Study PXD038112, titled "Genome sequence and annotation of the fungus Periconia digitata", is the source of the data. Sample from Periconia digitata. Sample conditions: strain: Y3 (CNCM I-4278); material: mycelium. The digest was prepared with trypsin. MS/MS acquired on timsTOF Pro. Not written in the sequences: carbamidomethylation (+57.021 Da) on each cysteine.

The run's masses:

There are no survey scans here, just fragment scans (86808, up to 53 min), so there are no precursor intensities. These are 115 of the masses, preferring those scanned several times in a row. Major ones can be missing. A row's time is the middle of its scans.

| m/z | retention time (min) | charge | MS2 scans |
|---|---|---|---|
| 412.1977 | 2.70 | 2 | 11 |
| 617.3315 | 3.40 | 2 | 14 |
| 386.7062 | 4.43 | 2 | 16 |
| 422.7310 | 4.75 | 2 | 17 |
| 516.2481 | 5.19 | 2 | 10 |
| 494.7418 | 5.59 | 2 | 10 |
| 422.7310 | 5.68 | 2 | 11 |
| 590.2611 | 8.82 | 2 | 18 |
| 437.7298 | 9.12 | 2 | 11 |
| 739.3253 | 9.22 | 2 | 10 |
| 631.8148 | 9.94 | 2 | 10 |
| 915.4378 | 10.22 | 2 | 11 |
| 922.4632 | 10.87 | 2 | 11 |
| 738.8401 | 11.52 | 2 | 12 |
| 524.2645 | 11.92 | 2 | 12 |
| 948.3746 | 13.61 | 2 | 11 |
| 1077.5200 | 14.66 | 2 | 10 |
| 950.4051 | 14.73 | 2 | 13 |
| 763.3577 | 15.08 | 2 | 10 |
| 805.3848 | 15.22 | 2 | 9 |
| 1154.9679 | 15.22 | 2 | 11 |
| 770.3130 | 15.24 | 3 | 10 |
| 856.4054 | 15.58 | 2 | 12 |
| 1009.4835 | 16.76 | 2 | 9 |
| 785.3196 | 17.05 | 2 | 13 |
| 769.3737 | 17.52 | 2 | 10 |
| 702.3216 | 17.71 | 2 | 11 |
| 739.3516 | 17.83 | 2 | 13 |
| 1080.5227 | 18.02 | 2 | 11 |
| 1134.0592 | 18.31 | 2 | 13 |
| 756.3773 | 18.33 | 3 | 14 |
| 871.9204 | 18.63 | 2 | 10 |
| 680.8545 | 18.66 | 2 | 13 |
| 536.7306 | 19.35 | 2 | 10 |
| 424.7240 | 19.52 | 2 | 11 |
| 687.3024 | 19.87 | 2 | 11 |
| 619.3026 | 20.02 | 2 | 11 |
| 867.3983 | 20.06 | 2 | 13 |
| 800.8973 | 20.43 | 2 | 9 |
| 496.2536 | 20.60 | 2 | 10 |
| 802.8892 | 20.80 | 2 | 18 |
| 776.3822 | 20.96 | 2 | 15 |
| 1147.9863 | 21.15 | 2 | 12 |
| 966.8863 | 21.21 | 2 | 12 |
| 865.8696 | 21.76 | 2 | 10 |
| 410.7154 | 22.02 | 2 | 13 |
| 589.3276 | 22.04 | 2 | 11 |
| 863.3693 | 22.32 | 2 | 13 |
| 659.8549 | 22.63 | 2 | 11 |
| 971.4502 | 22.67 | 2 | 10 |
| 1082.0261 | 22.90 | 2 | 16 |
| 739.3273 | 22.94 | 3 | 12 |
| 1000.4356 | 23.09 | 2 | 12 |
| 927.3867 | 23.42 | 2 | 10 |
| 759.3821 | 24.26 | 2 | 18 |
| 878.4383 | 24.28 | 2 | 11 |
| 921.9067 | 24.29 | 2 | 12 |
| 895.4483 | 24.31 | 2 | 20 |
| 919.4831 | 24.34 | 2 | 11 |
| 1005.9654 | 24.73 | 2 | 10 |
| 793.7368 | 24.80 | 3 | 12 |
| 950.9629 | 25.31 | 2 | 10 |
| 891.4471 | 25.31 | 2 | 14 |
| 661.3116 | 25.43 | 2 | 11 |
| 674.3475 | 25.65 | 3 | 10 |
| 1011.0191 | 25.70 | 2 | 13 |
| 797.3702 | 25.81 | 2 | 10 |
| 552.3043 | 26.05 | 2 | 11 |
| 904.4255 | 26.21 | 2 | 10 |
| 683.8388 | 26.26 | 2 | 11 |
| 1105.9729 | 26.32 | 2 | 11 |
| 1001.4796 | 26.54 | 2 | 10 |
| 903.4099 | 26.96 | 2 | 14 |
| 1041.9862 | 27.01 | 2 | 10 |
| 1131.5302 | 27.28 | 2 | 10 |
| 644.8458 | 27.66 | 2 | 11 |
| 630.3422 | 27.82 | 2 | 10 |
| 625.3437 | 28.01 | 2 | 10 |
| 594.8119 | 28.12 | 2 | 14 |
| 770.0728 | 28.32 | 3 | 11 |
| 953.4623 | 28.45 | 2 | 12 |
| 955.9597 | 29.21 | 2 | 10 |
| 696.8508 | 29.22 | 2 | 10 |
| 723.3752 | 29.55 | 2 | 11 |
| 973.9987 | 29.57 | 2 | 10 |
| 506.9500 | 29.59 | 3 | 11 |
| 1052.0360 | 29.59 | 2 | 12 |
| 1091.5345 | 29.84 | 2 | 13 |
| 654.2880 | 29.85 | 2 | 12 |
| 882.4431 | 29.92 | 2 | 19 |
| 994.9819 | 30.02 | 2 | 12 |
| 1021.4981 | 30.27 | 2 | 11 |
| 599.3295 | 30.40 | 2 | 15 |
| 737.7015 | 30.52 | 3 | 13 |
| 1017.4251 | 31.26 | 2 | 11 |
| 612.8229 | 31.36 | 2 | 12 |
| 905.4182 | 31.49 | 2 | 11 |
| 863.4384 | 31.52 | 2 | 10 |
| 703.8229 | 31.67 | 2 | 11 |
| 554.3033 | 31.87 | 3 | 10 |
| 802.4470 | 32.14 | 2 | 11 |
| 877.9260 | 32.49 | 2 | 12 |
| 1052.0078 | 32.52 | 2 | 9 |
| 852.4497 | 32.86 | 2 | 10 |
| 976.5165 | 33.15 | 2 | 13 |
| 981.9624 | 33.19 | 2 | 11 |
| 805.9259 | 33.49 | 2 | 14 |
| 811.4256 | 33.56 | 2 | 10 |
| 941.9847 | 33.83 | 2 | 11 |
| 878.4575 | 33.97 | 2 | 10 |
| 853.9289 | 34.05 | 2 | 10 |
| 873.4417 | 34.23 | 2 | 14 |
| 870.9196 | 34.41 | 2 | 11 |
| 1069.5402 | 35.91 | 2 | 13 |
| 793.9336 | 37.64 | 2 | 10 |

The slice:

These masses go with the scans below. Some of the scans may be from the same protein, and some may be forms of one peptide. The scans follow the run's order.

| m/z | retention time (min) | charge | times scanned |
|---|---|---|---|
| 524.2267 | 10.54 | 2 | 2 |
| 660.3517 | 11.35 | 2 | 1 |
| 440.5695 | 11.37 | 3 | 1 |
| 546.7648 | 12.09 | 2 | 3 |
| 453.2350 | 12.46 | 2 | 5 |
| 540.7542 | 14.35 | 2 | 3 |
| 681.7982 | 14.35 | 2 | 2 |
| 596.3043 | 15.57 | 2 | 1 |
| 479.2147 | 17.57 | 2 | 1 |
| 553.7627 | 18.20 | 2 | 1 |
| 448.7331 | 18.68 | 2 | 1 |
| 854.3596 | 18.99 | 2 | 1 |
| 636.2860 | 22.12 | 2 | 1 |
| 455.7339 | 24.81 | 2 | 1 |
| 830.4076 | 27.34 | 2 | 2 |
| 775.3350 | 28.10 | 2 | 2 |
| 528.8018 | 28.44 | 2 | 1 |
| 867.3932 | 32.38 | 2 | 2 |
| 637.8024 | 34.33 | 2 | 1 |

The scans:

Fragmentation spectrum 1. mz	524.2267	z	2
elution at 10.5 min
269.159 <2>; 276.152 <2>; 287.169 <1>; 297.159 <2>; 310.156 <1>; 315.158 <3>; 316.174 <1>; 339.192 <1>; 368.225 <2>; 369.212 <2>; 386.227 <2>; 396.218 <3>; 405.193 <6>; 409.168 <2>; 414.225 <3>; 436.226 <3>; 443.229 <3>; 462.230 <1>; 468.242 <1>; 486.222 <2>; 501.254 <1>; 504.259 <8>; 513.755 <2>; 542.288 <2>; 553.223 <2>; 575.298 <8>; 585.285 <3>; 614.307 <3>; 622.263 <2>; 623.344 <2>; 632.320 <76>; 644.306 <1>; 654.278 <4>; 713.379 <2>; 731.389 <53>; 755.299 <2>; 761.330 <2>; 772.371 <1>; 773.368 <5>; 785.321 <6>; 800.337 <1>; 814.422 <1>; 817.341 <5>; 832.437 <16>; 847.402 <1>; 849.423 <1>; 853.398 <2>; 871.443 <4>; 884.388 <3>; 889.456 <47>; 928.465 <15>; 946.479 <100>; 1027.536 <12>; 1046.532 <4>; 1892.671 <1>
Fragment assignments:
mz,ion
462.23,y4
622.26,y5
785.32,y6
884.39,y7
Rank 1: YVYCTADR (confidence 80%)
Source protein: Glutamate decarboxylase (PDIGIT_LOCUS9837, A0A9W4UKU9), if the peptide is right

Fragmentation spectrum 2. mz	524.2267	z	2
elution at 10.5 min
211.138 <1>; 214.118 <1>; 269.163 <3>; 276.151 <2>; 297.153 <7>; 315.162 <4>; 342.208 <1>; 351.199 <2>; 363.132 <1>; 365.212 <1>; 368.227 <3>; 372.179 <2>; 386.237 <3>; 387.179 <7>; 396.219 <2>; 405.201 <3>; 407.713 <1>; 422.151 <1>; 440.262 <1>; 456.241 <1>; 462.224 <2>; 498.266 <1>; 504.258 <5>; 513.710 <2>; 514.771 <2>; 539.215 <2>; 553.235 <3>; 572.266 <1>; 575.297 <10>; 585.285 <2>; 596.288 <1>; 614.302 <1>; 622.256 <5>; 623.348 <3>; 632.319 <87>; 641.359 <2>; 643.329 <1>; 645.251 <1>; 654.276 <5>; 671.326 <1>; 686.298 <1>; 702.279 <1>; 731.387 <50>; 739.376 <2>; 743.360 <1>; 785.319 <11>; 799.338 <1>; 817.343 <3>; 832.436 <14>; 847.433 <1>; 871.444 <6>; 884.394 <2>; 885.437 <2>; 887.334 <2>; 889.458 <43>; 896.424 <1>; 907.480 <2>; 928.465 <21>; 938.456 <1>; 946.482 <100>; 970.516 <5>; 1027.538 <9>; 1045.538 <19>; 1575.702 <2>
Fragment assignments:
mz,ion
462.22,y4
622.26,y5
785.32,y6
884.39,y7
Rank 1: YVYCTADR (confidence 70%)
Source protein: Glutamate decarboxylase (PDIGIT_LOCUS9837, A0A9W4UKU9), if the peptide is right
Probably mixed in: VGGTVGAVEEK (2+, m/z 523.27): b3 214.12, y3 405.20, b8 641.36, y8 832.44, y9 889.46, y10 946.48

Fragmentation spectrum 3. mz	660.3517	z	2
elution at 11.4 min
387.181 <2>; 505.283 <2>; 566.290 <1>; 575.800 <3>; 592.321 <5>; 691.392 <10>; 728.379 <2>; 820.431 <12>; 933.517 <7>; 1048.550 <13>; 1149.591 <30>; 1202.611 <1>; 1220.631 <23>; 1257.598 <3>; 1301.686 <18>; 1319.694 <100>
Fragment assignments:
mz,ion
592.32,y5
691.39,y6
820.43,y7
933.52,y8
1048.55,y9
1149.59,y10
1220.63,y11
387.18,b4
728.38,b7
566.29,y10-H2O 2+
1202.61,y11-H2O
1319.69,p
Rank 1: VATDLEVSETKK (confidence 99%)
Source protein: Glutamate decarboxylase (PDIGIT_LOCUS9837, A0A9W4UKU9)

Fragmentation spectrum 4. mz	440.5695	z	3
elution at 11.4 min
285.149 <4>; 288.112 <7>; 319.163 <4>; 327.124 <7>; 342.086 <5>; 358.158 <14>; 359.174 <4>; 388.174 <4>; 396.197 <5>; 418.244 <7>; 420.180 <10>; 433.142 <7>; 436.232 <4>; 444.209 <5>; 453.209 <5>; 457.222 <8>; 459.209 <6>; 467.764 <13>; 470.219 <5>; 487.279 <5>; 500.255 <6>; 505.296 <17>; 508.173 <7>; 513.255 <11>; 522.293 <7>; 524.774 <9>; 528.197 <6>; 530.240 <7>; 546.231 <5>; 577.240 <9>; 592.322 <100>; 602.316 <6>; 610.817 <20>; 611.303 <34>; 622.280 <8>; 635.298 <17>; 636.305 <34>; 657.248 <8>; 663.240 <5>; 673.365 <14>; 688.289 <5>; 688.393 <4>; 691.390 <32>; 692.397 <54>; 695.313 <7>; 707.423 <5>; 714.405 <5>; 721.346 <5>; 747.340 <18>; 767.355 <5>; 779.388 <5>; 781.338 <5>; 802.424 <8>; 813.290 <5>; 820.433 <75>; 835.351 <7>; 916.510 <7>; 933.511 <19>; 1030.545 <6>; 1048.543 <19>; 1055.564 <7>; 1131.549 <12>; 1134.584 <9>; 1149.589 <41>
Same neutral mass as scan 3, at another charge and at about the same time. Shared peaks include scan 3's y5, y6, y7, y8, y9 and y10.
Fragment assignments:
mz,ion
505.30,y4
592.32,y5
691.39,y6
820.43,y7
933.51,y8
1048.54,y9
524.77,y9 2+
1149.59,y10
610.82,y11 2+
487.28,y4-H2O
802.42,y7-H2O
611.30,b6-H2O
358.16,int. DLE
457.22,int. DLEV
Rank 1: VATDLEVSETKK (confidence 99%)
Source protein: Glutamate decarboxylase (PDIGIT_LOCUS9837, A0A9W4UKU9)

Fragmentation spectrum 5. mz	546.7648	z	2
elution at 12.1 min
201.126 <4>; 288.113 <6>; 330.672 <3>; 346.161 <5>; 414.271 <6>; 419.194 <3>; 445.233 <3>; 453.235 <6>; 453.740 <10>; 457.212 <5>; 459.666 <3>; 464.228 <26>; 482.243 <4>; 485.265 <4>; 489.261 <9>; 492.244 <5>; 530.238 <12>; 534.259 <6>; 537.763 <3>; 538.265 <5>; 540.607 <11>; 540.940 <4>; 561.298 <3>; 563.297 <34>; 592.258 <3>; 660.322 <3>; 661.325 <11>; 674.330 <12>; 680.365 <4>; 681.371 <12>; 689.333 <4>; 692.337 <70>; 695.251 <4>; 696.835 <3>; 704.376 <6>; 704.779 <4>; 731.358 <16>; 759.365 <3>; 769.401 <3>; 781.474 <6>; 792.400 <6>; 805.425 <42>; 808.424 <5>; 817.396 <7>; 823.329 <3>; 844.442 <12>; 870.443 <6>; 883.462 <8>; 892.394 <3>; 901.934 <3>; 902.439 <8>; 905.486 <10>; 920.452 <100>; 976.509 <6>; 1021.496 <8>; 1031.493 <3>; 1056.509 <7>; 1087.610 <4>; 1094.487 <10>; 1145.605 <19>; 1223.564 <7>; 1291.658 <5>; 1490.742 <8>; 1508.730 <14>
Fragment assignments:
mz,ion
464.23,y4
563.30,y5
692.34,y6
805.43,y7
920.45,y8
1021.50,y9
288.11,b3
530.24,b5
674.33,y6-H2O
902.44,y8-H2O
537.76,p-H2O 2+
538.27,p-NH3 2+
Rank 1: ATDLEVSETK (confidence 99%)
Source protein: Glutamate decarboxylase (PDIGIT_LOCUS9837, A0A9W4UKU9)

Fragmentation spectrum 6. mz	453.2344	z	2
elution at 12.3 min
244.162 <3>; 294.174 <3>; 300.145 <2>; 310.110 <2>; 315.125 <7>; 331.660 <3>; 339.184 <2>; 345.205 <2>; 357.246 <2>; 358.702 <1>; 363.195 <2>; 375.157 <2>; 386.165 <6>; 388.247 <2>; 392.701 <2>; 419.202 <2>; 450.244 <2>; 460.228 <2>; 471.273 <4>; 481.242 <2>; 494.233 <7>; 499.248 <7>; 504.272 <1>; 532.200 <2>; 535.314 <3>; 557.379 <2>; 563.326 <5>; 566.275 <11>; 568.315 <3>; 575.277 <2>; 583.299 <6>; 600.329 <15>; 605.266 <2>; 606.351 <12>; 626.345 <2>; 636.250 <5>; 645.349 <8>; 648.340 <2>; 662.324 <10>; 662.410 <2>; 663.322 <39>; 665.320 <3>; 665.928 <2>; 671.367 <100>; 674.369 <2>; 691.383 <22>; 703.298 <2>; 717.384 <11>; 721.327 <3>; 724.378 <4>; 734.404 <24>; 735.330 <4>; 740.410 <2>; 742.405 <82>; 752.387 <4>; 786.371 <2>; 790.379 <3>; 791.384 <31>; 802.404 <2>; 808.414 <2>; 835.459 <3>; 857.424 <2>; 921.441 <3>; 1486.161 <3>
Fragment assignments:
mz,ion
244.16,y2
357.25,y3
600.33,y5
671.37,y6
742.41,y7
583.30,y5-NH3
363.20,y7-NH3 2+
532.20,b5-NH3
315.13,int. AQD
386.17,int. AAQD
Rank 1: YAAQDLPK (confidence 99%)
Source protein: Glutamate decarboxylase (PDIGIT_LOCUS9837, A0A9W4UKU9)

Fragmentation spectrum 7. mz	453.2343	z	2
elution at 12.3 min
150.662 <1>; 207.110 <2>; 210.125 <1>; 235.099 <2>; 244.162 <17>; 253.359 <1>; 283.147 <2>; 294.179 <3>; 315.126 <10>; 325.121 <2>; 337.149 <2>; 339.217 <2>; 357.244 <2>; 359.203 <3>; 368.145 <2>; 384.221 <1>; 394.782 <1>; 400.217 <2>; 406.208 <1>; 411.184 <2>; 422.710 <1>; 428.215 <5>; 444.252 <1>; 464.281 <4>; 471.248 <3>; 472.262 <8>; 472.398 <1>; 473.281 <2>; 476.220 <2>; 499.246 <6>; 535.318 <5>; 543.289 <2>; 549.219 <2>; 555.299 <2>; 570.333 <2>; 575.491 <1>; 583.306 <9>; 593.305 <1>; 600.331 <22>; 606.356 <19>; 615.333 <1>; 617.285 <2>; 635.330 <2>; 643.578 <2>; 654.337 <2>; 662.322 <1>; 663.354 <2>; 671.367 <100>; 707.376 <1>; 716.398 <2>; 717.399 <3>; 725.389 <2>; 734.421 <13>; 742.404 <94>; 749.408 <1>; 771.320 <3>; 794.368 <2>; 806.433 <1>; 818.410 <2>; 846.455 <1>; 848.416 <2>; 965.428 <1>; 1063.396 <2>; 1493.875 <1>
Same precursor as scan 6 and at about the same time. Recurring here: that scan's y2, y3, y5, y6 and y7.
Fragment assignments:
mz,ion
244.16,y2
357.24,y3
600.33,y5
671.37,y6
742.40,y7
549.22,b5
662.32,b6
583.31,y5-NH3
654.34,y6-NH3
725.39,y7-NH3
207.11,a2
315.13,int. AQD
Rank 1: YAAQDLPK (confidence 99%)
Source protein: Glutamate decarboxylase (PDIGIT_LOCUS9837, A0A9W4UKU9)

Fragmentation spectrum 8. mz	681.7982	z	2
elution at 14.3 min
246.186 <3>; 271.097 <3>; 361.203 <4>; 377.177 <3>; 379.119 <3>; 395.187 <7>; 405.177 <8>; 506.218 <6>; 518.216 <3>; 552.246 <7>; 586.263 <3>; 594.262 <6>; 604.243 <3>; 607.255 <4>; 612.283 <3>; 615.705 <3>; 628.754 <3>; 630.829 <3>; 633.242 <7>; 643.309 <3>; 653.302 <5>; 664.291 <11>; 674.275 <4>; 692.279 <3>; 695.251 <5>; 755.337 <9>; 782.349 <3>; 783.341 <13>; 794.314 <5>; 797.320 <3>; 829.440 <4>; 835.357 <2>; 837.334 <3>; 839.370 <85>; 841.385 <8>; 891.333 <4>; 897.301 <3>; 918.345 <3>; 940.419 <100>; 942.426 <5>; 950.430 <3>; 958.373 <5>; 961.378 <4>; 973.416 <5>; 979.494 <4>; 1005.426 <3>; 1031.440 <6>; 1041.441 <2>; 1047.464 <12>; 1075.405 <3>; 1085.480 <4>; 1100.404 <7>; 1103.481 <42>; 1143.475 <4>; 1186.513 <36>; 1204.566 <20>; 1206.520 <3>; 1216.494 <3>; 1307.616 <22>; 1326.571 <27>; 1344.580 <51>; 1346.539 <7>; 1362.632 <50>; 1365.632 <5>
Fragment assignments:
mz,ion
361.20,y3
653.30,y5
782.35,y6
839.37,y7
940.42,y8
1103.48,y9
552.25,y9 2+
1216.49,b11
1085.48,y9-H2O
1186.51,y10-H2O
594.26,y10-NH3 2+
405.18,b4-H2O
506.22,b5-H2O
692.28,b7-H2O
Rank 1: GTTYTGEYEDVK (confidence 99%)
Source protein: Glutamate decarboxylase (PDIGIT_LOCUS9837, A0A9W4UKU9)

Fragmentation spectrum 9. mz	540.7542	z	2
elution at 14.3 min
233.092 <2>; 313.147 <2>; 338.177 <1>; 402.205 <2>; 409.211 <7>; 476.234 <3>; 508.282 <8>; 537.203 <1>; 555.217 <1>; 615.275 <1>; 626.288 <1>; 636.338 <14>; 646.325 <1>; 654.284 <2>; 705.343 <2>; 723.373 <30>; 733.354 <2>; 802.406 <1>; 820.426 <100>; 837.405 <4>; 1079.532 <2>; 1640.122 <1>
Fragment assignments:
mz,ion
338.18,y2
409.21,y3
508.28,y4
636.34,y5
723.37,y6
820.43,y7
476.23,y8 2+
802.41,y7-H2O
402.21,y7-NH3 2+
555.22,b5-H2O
654.28,b6-H2O
233.09,a2
313.15,int. PSQ
Rank 1: EMPSQVAYR (confidence 99%)
Source protein: Glutamate decarboxylase (PDIGIT_LOCUS9837, A0A9W4UKU9)

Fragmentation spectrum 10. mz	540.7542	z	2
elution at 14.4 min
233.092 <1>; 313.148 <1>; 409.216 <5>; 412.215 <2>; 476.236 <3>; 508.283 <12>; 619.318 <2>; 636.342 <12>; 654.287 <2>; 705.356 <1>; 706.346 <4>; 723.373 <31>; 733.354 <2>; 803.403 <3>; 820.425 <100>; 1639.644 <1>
Same precursor as scan 9 and at about the same time. Shared peaks include scan 9's y3, y4, y5, y6, y7 and y8 2+.
Fragment assignments:
mz,ion
409.22,y3
508.28,y4
636.34,y5
723.37,y6
820.43,y7
476.24,y8 2+
619.32,y5-NH3
705.36,y6-H2O
706.35,y6-NH3
803.40,y7-NH3
654.29,b6-H2O
233.09,a2
313.15,int. PSQ
412.22,int. PSQV
Rank 1: EMPSQVAYR (confidence 99%)
Source protein: Glutamate decarboxylase (PDIGIT_LOCUS9837, A0A9W4UKU9)

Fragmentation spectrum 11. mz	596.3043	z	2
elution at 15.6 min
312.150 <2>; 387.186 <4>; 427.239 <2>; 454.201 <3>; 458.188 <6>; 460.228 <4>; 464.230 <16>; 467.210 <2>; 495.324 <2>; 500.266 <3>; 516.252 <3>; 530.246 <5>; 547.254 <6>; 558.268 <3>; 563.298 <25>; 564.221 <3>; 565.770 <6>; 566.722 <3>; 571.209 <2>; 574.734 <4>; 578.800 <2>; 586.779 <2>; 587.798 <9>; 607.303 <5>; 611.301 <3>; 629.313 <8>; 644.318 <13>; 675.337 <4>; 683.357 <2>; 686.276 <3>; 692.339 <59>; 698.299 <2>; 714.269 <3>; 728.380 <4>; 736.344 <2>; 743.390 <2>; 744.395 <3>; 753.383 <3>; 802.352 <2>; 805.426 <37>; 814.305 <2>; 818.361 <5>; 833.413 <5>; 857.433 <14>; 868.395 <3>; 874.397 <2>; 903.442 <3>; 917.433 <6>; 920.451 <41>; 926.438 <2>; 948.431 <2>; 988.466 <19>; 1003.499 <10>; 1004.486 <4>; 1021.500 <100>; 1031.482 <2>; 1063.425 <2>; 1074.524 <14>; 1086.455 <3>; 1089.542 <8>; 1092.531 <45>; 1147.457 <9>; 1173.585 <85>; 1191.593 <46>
Compared with scan 5, the neutral mass is about 99.08 Da heavier. Shared peaks include that scan's y4, y5, y6, y7, y8 and y9. Moved by the same mass: that scan's b3 to 387.19 (b4 here), b5 to 629.31 (b6 here).
Fragment assignments:
mz,ion
464.23,y4
563.30,y5
692.34,y6
805.43,y7
920.45,y8
1021.50,y9
1092.53,y10
387.19,b4
500.27,b5
629.31,b6
728.38,b7
903.44,y8-NH3
1003.50,y9-H2O
1004.49,y9-NH3
1074.52,y10-H2O
611.30,b6-H2O
926.44,b9-H2O
587.80,p-NH3 2+
Rank 1: VATDLEVSETK (confidence 99%)
Source protein: Glutamate decarboxylase (PDIGIT_LOCUS9837, A0A9W4UKU9)

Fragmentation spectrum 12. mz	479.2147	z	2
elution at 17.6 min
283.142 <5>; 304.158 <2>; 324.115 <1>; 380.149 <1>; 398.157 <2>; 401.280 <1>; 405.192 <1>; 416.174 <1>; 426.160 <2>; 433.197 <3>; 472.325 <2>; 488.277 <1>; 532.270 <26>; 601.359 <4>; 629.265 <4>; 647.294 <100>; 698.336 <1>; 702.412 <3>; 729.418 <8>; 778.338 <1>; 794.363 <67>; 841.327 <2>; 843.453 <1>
Fragment assignments:
mz,ion
304.16,y2
433.20,y3
532.27,y4
647.29,y5
794.36,y6
426.16,b3
416.17,y3-NH3
283.14,a2
Rank 1: YFDVEER (confidence 99%)
Source protein: Glutamate decarboxylase (PDIGIT_LOCUS9837, A0A9W4UKU9)

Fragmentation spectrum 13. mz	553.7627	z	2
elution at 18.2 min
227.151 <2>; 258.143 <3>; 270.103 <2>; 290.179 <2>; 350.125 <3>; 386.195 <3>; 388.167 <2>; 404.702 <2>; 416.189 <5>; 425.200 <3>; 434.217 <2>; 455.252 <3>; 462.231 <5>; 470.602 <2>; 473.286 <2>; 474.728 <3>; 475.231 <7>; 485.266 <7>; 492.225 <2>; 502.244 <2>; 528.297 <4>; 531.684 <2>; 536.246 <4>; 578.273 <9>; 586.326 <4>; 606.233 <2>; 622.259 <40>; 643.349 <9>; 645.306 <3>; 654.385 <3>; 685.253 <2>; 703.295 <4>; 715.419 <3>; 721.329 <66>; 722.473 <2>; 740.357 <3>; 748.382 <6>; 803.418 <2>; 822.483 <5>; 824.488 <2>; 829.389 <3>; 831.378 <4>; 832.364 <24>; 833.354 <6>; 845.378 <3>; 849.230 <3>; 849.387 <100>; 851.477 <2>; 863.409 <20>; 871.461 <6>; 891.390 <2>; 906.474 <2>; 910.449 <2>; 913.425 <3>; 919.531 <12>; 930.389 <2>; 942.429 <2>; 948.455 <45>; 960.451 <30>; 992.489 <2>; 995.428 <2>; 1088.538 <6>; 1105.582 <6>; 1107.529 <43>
Fragment assignments:
mz,ion
462.23,y3
622.26,y4
721.33,y5
849.39,y6
425.20,y6 2+
948.46,y7
474.73,y7 2+
258.14,b3
386.20,b4
485.27,b5
645.31,b6
831.38,b7
832.36,y6-NH3
416.19,y6-H2O 2+
Rank 1: SAVQVCWEK (confidence 99%)
Source protein: Glutamate decarboxylase (PDIGIT_LOCUS9837, A0A9W4UKU9)

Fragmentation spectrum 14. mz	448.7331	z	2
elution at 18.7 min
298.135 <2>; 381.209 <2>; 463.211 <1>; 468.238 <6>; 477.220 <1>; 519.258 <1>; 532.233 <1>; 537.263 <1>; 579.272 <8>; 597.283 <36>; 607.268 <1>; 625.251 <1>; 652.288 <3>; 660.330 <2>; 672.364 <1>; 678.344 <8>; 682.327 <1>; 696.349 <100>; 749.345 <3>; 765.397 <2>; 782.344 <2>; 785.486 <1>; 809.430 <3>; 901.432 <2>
Fragment assignments:
mz,ion
381.21,y3
468.24,y4
597.28,y5
696.35,y6
809.43,y7
579.27,y5-H2O
678.34,y6-H2O
463.21,int. VESF
Rank 1: SLVESFSK (confidence 99%)
Source protein: Glutamate decarboxylase (PDIGIT_LOCUS9837, A0A9W4UKU9)

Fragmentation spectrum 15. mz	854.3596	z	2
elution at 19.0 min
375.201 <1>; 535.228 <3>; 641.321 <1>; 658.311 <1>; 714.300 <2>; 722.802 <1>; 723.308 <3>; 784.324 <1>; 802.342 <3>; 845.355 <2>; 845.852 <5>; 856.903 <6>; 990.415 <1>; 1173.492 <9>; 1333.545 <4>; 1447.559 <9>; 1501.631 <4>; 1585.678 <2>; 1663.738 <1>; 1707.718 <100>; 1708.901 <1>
Fragment assignments:
mz,ion
658.31,y7
1173.49,y12
1333.55,y13
1447.56,y14
375.20,b3
535.23,b4
722.80,b13 2+
1501.63,b14
714.30,b13-NH3 2+
1585.68,b15-NH3
845.36,p-H2O 2+
845.85,p-NH3 2+
1707.72,p
Rank 1: LFNCPSSEDAHSVGTS (confidence 90%)
Source protein: Glutamate decarboxylase (PDIGIT_LOCUS9837, A0A9W4UKU9)

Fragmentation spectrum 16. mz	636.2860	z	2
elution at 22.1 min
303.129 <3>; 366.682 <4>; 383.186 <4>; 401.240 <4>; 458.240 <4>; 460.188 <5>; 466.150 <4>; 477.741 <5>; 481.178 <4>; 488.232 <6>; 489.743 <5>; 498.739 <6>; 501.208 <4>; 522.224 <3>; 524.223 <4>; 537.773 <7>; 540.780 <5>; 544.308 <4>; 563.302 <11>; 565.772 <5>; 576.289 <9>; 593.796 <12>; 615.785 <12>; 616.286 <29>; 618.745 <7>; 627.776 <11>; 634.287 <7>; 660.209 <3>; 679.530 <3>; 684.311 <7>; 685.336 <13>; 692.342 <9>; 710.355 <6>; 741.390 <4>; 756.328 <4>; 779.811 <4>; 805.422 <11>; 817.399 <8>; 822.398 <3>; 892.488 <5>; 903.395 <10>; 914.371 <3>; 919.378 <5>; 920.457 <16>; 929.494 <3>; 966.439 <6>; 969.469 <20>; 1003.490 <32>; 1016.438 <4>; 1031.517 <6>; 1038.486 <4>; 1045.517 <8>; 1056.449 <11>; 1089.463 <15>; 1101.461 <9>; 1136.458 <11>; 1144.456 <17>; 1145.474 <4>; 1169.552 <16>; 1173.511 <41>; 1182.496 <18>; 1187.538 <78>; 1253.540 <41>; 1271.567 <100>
Compared with scan 11, this peptide measures about 79.96 Da heavier. The peaks in common include scan 11's y5, y6, y7 and y8. Shifted by that mass: scan 11's y9 to 1101.46.
Fragment assignments:
mz,ion
563.30,y5
692.34,y6
805.42,y7
920.46,y8
1101.46,y9
1003.49,y9-H3PO4
537.77,y10-H3PO4 2+
710.36,b7-H3PO4
627.78,p-NH3 2+
1271.57,p
Rank 1: VAT(ph)DLEVSETK (confidence 90%)
Source protein: Glutamate decarboxylase (PDIGIT_LOCUS9837, A0A9W4UKU9)

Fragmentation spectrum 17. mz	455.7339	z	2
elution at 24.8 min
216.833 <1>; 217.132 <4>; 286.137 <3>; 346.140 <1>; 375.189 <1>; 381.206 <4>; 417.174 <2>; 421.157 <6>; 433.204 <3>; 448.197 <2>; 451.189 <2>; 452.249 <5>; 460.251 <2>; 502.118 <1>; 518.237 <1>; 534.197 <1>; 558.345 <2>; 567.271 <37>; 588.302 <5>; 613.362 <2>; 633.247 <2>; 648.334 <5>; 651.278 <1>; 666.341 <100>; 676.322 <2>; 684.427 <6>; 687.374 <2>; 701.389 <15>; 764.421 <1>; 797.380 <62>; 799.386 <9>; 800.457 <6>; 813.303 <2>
Fragment assignments:
mz,ion
381.21,y3
452.25,y4
567.27,y5
666.34,y6
797.38,y7
648.33,y6-H2O
217.13,a2
286.14,int. VDA
346.14,int. MVD
417.17,int. MVDA
433.20,int. VDAF
Rank 1: LMVDAFSK (confidence 99%)
Source protein: Glutamate decarboxylase (PDIGIT_LOCUS9837, A0A9W4UKU9)

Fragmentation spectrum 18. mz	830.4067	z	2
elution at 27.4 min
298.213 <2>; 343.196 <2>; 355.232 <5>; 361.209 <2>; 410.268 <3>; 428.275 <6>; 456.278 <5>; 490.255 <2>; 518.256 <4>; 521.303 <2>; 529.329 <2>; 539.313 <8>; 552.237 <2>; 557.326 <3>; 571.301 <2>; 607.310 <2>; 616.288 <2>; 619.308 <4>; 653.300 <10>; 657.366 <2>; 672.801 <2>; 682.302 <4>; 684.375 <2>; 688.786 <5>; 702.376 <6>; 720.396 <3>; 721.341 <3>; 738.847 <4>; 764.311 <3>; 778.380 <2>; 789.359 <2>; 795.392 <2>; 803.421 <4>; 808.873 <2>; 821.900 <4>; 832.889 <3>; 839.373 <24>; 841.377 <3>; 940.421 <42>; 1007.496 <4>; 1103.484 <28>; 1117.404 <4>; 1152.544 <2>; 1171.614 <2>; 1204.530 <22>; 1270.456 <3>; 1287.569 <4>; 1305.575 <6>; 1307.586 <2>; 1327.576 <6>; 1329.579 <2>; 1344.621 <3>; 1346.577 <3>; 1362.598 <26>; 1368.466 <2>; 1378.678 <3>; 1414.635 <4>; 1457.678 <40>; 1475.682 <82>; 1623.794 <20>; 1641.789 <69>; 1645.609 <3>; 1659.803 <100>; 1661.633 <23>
Against scan 8, the neutral mass is about 297.22 Da heavier. Shared peaks include that scan's y3, y7, y8 and y9.
Fragment assignments:
mz,ion
361.21,y3
490.26,y4
839.37,y7
940.42,y8
1103.48,y9
1204.53,y10
1305.58,y11
653.30,y11 2+
1362.60,y12
1475.68,y13
298.21,b3
355.23,b4
456.28,b5
557.33,b6
720.40,b7
1007.50,b10
1414.64,b13
343.20,y3-H2O
1287.57,y11-H2O
672.80,y12-H2O 2+
1457.68,y13-H2O
539.31,b6-H2O
702.38,b7-H2O
803.42,b8-H2O
1152.54,b11-H2O
529.33,a6
821.90,p-NH3 2+
1659.80,p
Rank 1: AILGTTYTGEYEDVK (confidence 99%)
Source protein: Glutamate decarboxylase (PDIGIT_LOCUS9837, A0A9W4UKU9)

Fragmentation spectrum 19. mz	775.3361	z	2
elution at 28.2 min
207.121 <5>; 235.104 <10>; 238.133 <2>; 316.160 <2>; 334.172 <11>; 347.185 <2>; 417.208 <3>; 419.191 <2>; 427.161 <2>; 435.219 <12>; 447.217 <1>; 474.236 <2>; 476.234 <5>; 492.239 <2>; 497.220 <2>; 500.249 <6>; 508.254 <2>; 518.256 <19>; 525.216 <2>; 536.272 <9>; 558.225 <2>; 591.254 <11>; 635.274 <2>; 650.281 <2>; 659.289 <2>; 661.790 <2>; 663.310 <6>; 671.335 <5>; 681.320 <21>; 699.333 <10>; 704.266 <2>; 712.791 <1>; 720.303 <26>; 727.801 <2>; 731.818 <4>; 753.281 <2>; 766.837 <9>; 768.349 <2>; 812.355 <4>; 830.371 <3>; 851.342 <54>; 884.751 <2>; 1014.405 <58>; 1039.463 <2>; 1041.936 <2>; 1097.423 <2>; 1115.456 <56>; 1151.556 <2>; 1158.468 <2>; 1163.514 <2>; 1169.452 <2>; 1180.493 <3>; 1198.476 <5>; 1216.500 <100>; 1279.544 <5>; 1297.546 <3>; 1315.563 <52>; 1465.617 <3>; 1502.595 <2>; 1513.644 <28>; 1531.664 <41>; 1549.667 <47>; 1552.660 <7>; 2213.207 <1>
Fragment assignments:
mz,ion
476.23,y4
591.25,y5
720.30,y6
851.34,y7
1014.41,y8
1115.46,y9
558.23,y9 2+
1216.50,y10
1315.56,y11
731.82,y12 2+
235.10,b2
334.17,b3
435.22,b4
536.27,b5
699.33,b6
830.37,b7
1198.48,y10-H2O
1297.55,y11-H2O
316.16,b3-H2O
417.21,b4-H2O
518.26,b5-H2O
681.32,b6-H2O
812.36,b7-H2O
671.34,a6
766.84,p-NH3 2+
1549.67,p
Rank 1: SFVTTYMEDEAEK (confidence 99%)
Source protein: Glutamate decarboxylase (PDIGIT_LOCUS9837, A0A9W4UKU9)

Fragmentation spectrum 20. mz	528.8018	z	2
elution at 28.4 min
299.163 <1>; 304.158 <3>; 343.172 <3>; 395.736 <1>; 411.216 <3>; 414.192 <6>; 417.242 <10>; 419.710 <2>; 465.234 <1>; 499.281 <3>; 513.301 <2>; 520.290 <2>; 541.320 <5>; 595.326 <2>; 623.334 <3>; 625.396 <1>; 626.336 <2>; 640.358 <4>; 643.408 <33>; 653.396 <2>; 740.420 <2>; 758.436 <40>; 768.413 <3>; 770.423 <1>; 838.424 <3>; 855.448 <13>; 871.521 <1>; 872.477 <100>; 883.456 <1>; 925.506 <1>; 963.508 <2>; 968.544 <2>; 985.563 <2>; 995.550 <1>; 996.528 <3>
Fragment assignments:
mz,ion
304.16,y2
417.24,y3
643.41,y5
758.44,y6
872.48,y7
985.56,y8
299.16,b3
414.19,b4
640.36,b6
513.30,y4-NH3
625.40,y5-H2O
740.42,y6-H2O
855.45,y7-NH3
968.54,y8-NH3
623.33,b6-NH3
520.29,p-NH3 2+
Rank 1: AINDILIER (confidence 99%)
Source protein: Glutamate decarboxylase (PDIGIT_LOCUS9837, A0A9W4UKU9)

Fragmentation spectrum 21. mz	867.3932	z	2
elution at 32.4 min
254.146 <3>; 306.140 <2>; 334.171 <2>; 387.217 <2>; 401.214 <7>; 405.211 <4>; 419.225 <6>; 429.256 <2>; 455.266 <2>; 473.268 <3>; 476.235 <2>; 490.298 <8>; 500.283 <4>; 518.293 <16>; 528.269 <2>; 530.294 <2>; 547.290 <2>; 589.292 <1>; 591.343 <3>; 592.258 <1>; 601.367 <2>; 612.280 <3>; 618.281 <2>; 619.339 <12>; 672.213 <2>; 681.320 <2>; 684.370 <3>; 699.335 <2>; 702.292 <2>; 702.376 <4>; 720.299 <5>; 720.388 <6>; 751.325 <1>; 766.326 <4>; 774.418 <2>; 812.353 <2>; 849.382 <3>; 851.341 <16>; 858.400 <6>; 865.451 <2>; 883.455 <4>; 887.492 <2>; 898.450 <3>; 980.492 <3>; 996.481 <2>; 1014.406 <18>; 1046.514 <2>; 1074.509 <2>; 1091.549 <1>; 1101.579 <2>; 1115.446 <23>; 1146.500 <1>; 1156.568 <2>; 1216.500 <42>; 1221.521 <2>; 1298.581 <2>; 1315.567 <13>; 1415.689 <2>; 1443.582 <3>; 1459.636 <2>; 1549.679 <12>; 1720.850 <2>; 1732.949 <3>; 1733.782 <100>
Relative to scan 19, the neutral mass is about 184.11 Da heavier. Recurring here: scan 19's y4, y6, y7, y8, y9, y10 and y11. Moved by the same mass: scan 19's b2 to 419.23 (b4 here), b3 to 518.29 (b5 here), b4 to 619.34 (b6 here), b5 to 720.39 (b7 here), b6 to 883.46 (b8 here).
Fragment assignments:
mz,ion
476.24,y4
720.30,y6
851.34,y7
1014.41,y8
1115.45,y9
1216.50,y10
1315.57,y11
1549.68,y13
419.23,b4
518.29,b5
619.34,b6
720.39,b7
883.46,b8
702.29,y6-H2O
766.33,y13-H2O 2+
254.15,b3-H2O
401.21,b4-H2O
500.28,b5-H2O
702.38,b7-H2O
865.45,b8-H2O
996.48,b9-H2O
490.30,a5
591.34,a6
858.40,p-H2O 2+
1733.78,p
405.21,int. ASFV
Rank 1: LASFVTTYMEDEAEK (confidence 99%)
Source protein: Glutamate decarboxylase (PDIGIT_LOCUS9837, A0A9W4UKU9)

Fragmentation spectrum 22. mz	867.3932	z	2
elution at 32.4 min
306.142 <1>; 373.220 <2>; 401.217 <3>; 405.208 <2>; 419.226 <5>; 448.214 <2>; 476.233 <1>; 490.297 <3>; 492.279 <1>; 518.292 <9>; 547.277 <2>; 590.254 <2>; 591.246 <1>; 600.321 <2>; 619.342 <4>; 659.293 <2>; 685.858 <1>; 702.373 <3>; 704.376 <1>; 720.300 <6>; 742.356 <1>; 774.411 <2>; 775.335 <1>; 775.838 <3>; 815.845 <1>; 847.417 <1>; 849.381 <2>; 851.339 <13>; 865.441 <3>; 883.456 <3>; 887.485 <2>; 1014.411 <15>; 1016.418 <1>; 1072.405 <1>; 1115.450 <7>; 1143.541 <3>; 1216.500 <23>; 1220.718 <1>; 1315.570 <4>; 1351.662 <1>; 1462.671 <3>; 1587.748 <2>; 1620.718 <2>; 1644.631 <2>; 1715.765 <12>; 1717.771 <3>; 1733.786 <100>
Same precursor as scan 21 and at about the same time. Recurring here: scan 21's b8, y4, y6, y7, y8, y9, y10 and y11.
Fragment assignments:
mz,ion
476.23,y4
720.30,y6
851.34,y7
1014.41,y8
1115.45,y9
1216.50,y10
1315.57,y11
775.34,y13 2+
1620.72,y14
419.23,b4
518.29,b5
619.34,b6
883.46,b8
1143.54,b10
401.22,b4-H2O
702.37,b7-H2O
865.44,b8-H2O
490.30,a5
1733.79,p
306.14,int. ASF
405.21,int. ASFV
Rank 1: LASFVTTYMEDEAEK (confidence 99%)
Source protein: Glutamate decarboxylase (PDIGIT_LOCUS9837, A0A9W4UKU9)

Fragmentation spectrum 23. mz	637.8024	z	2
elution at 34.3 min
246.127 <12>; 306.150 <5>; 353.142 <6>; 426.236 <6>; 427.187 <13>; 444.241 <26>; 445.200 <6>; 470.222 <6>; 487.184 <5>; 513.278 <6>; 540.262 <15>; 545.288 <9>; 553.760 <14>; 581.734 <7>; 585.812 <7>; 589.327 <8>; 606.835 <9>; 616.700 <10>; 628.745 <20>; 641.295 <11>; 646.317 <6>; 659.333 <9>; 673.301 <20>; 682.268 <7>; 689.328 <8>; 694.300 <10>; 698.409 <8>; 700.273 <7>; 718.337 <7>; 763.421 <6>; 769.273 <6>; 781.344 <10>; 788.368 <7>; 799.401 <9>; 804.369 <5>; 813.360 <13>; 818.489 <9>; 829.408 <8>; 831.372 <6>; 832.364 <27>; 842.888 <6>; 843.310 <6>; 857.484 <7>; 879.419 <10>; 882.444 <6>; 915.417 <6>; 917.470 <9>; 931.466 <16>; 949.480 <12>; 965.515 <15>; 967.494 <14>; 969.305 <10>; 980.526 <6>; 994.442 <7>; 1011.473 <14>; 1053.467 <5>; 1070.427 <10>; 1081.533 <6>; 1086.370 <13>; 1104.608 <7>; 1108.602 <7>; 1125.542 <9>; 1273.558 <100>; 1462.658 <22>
Fragment assignments:
mz,ion
444.24,y4
545.29,y5
931.47,y9
445.20,b4
673.30,b6
831.37,b8
426.24,y4-H2O
427.19,b4-H2O
540.26,b5-H2O
813.36,b8-H2O
1011.47,b10-H2O
Rank 1: DDLTLDGTPTLN (confidence 85%)
Source protein: Glutamate decarboxylase (PDIGIT_LOCUS9837, A0A9W4UKU9)

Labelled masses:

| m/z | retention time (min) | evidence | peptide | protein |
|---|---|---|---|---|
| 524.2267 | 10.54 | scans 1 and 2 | YVYCTADR (uncertain) | Glutamate decarboxylase (A0A9W4UKU9), if the peptide is right |
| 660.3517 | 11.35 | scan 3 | VATDLEVSETKK | Glutamate decarboxylase (A0A9W4UKU9) |
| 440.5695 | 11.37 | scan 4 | VATDLEVSETKK | Glutamate decarboxylase (A0A9W4UKU9) |
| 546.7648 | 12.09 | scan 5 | ATDLEVSETK | Glutamate decarboxylase (A0A9W4UKU9) |
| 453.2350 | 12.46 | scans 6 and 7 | YAAQDLPK | Glutamate decarboxylase (A0A9W4UKU9) |
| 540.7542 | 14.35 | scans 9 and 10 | EMPSQVAYR | Glutamate decarboxylase (A0A9W4UKU9) |
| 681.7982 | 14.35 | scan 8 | GTTYTGEYEDVK | Glutamate decarboxylase (A0A9W4UKU9) |
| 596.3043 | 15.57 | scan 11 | VATDLEVSETK | Glutamate decarboxylase (A0A9W4UKU9) |
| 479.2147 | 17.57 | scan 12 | YFDVEER | Glutamate decarboxylase (A0A9W4UKU9) |
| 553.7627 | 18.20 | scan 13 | SAVQVCWEK | Glutamate decarboxylase (A0A9W4UKU9) |
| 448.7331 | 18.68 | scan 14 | SLVESFSK | Glutamate decarboxylase (A0A9W4UKU9) |
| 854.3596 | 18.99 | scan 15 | LFNCPSSEDAHSVGTS | Glutamate decarboxylase (A0A9W4UKU9) |
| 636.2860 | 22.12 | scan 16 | VAT(ph)DLEVSETK | Glutamate decarboxylase (A0A9W4UKU9) |
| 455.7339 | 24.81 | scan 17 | LMVDAFSK | Glutamate decarboxylase (A0A9W4UKU9) |
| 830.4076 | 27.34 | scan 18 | AILGTTYTGEYEDVK | Glutamate decarboxylase (A0A9W4UKU9) |
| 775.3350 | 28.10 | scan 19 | SFVTTYMEDEAEK | Glutamate decarboxylase (A0A9W4UKU9) |
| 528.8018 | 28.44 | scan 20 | AINDILIER | Glutamate decarboxylase (A0A9W4UKU9) |
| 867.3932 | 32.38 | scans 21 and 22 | LASFVTTYMEDEAEK | Glutamate decarboxylase (A0A9W4UKU9) |
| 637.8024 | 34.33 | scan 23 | DDLTLDGTPTLN | Glutamate decarboxylase (A0A9W4UKU9) |

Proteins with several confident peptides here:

- Scans 3, 4, 5, 6, 7, 8, 9, 10, 11, 12, 13, 14, 15, 16, 17, 18, 19, 20, 21, 22 and 23: 16 peptides of Glutamate decarboxylase (PDIGIT_LOCUS9837, A0A9W4UKU9). These scans cover residues 7-26, 47-54, 61-69, 73-107, 132-147, 186-194, 198-204 and 233-256 of its 529 residues. Scans 1 and 2 may belong here too.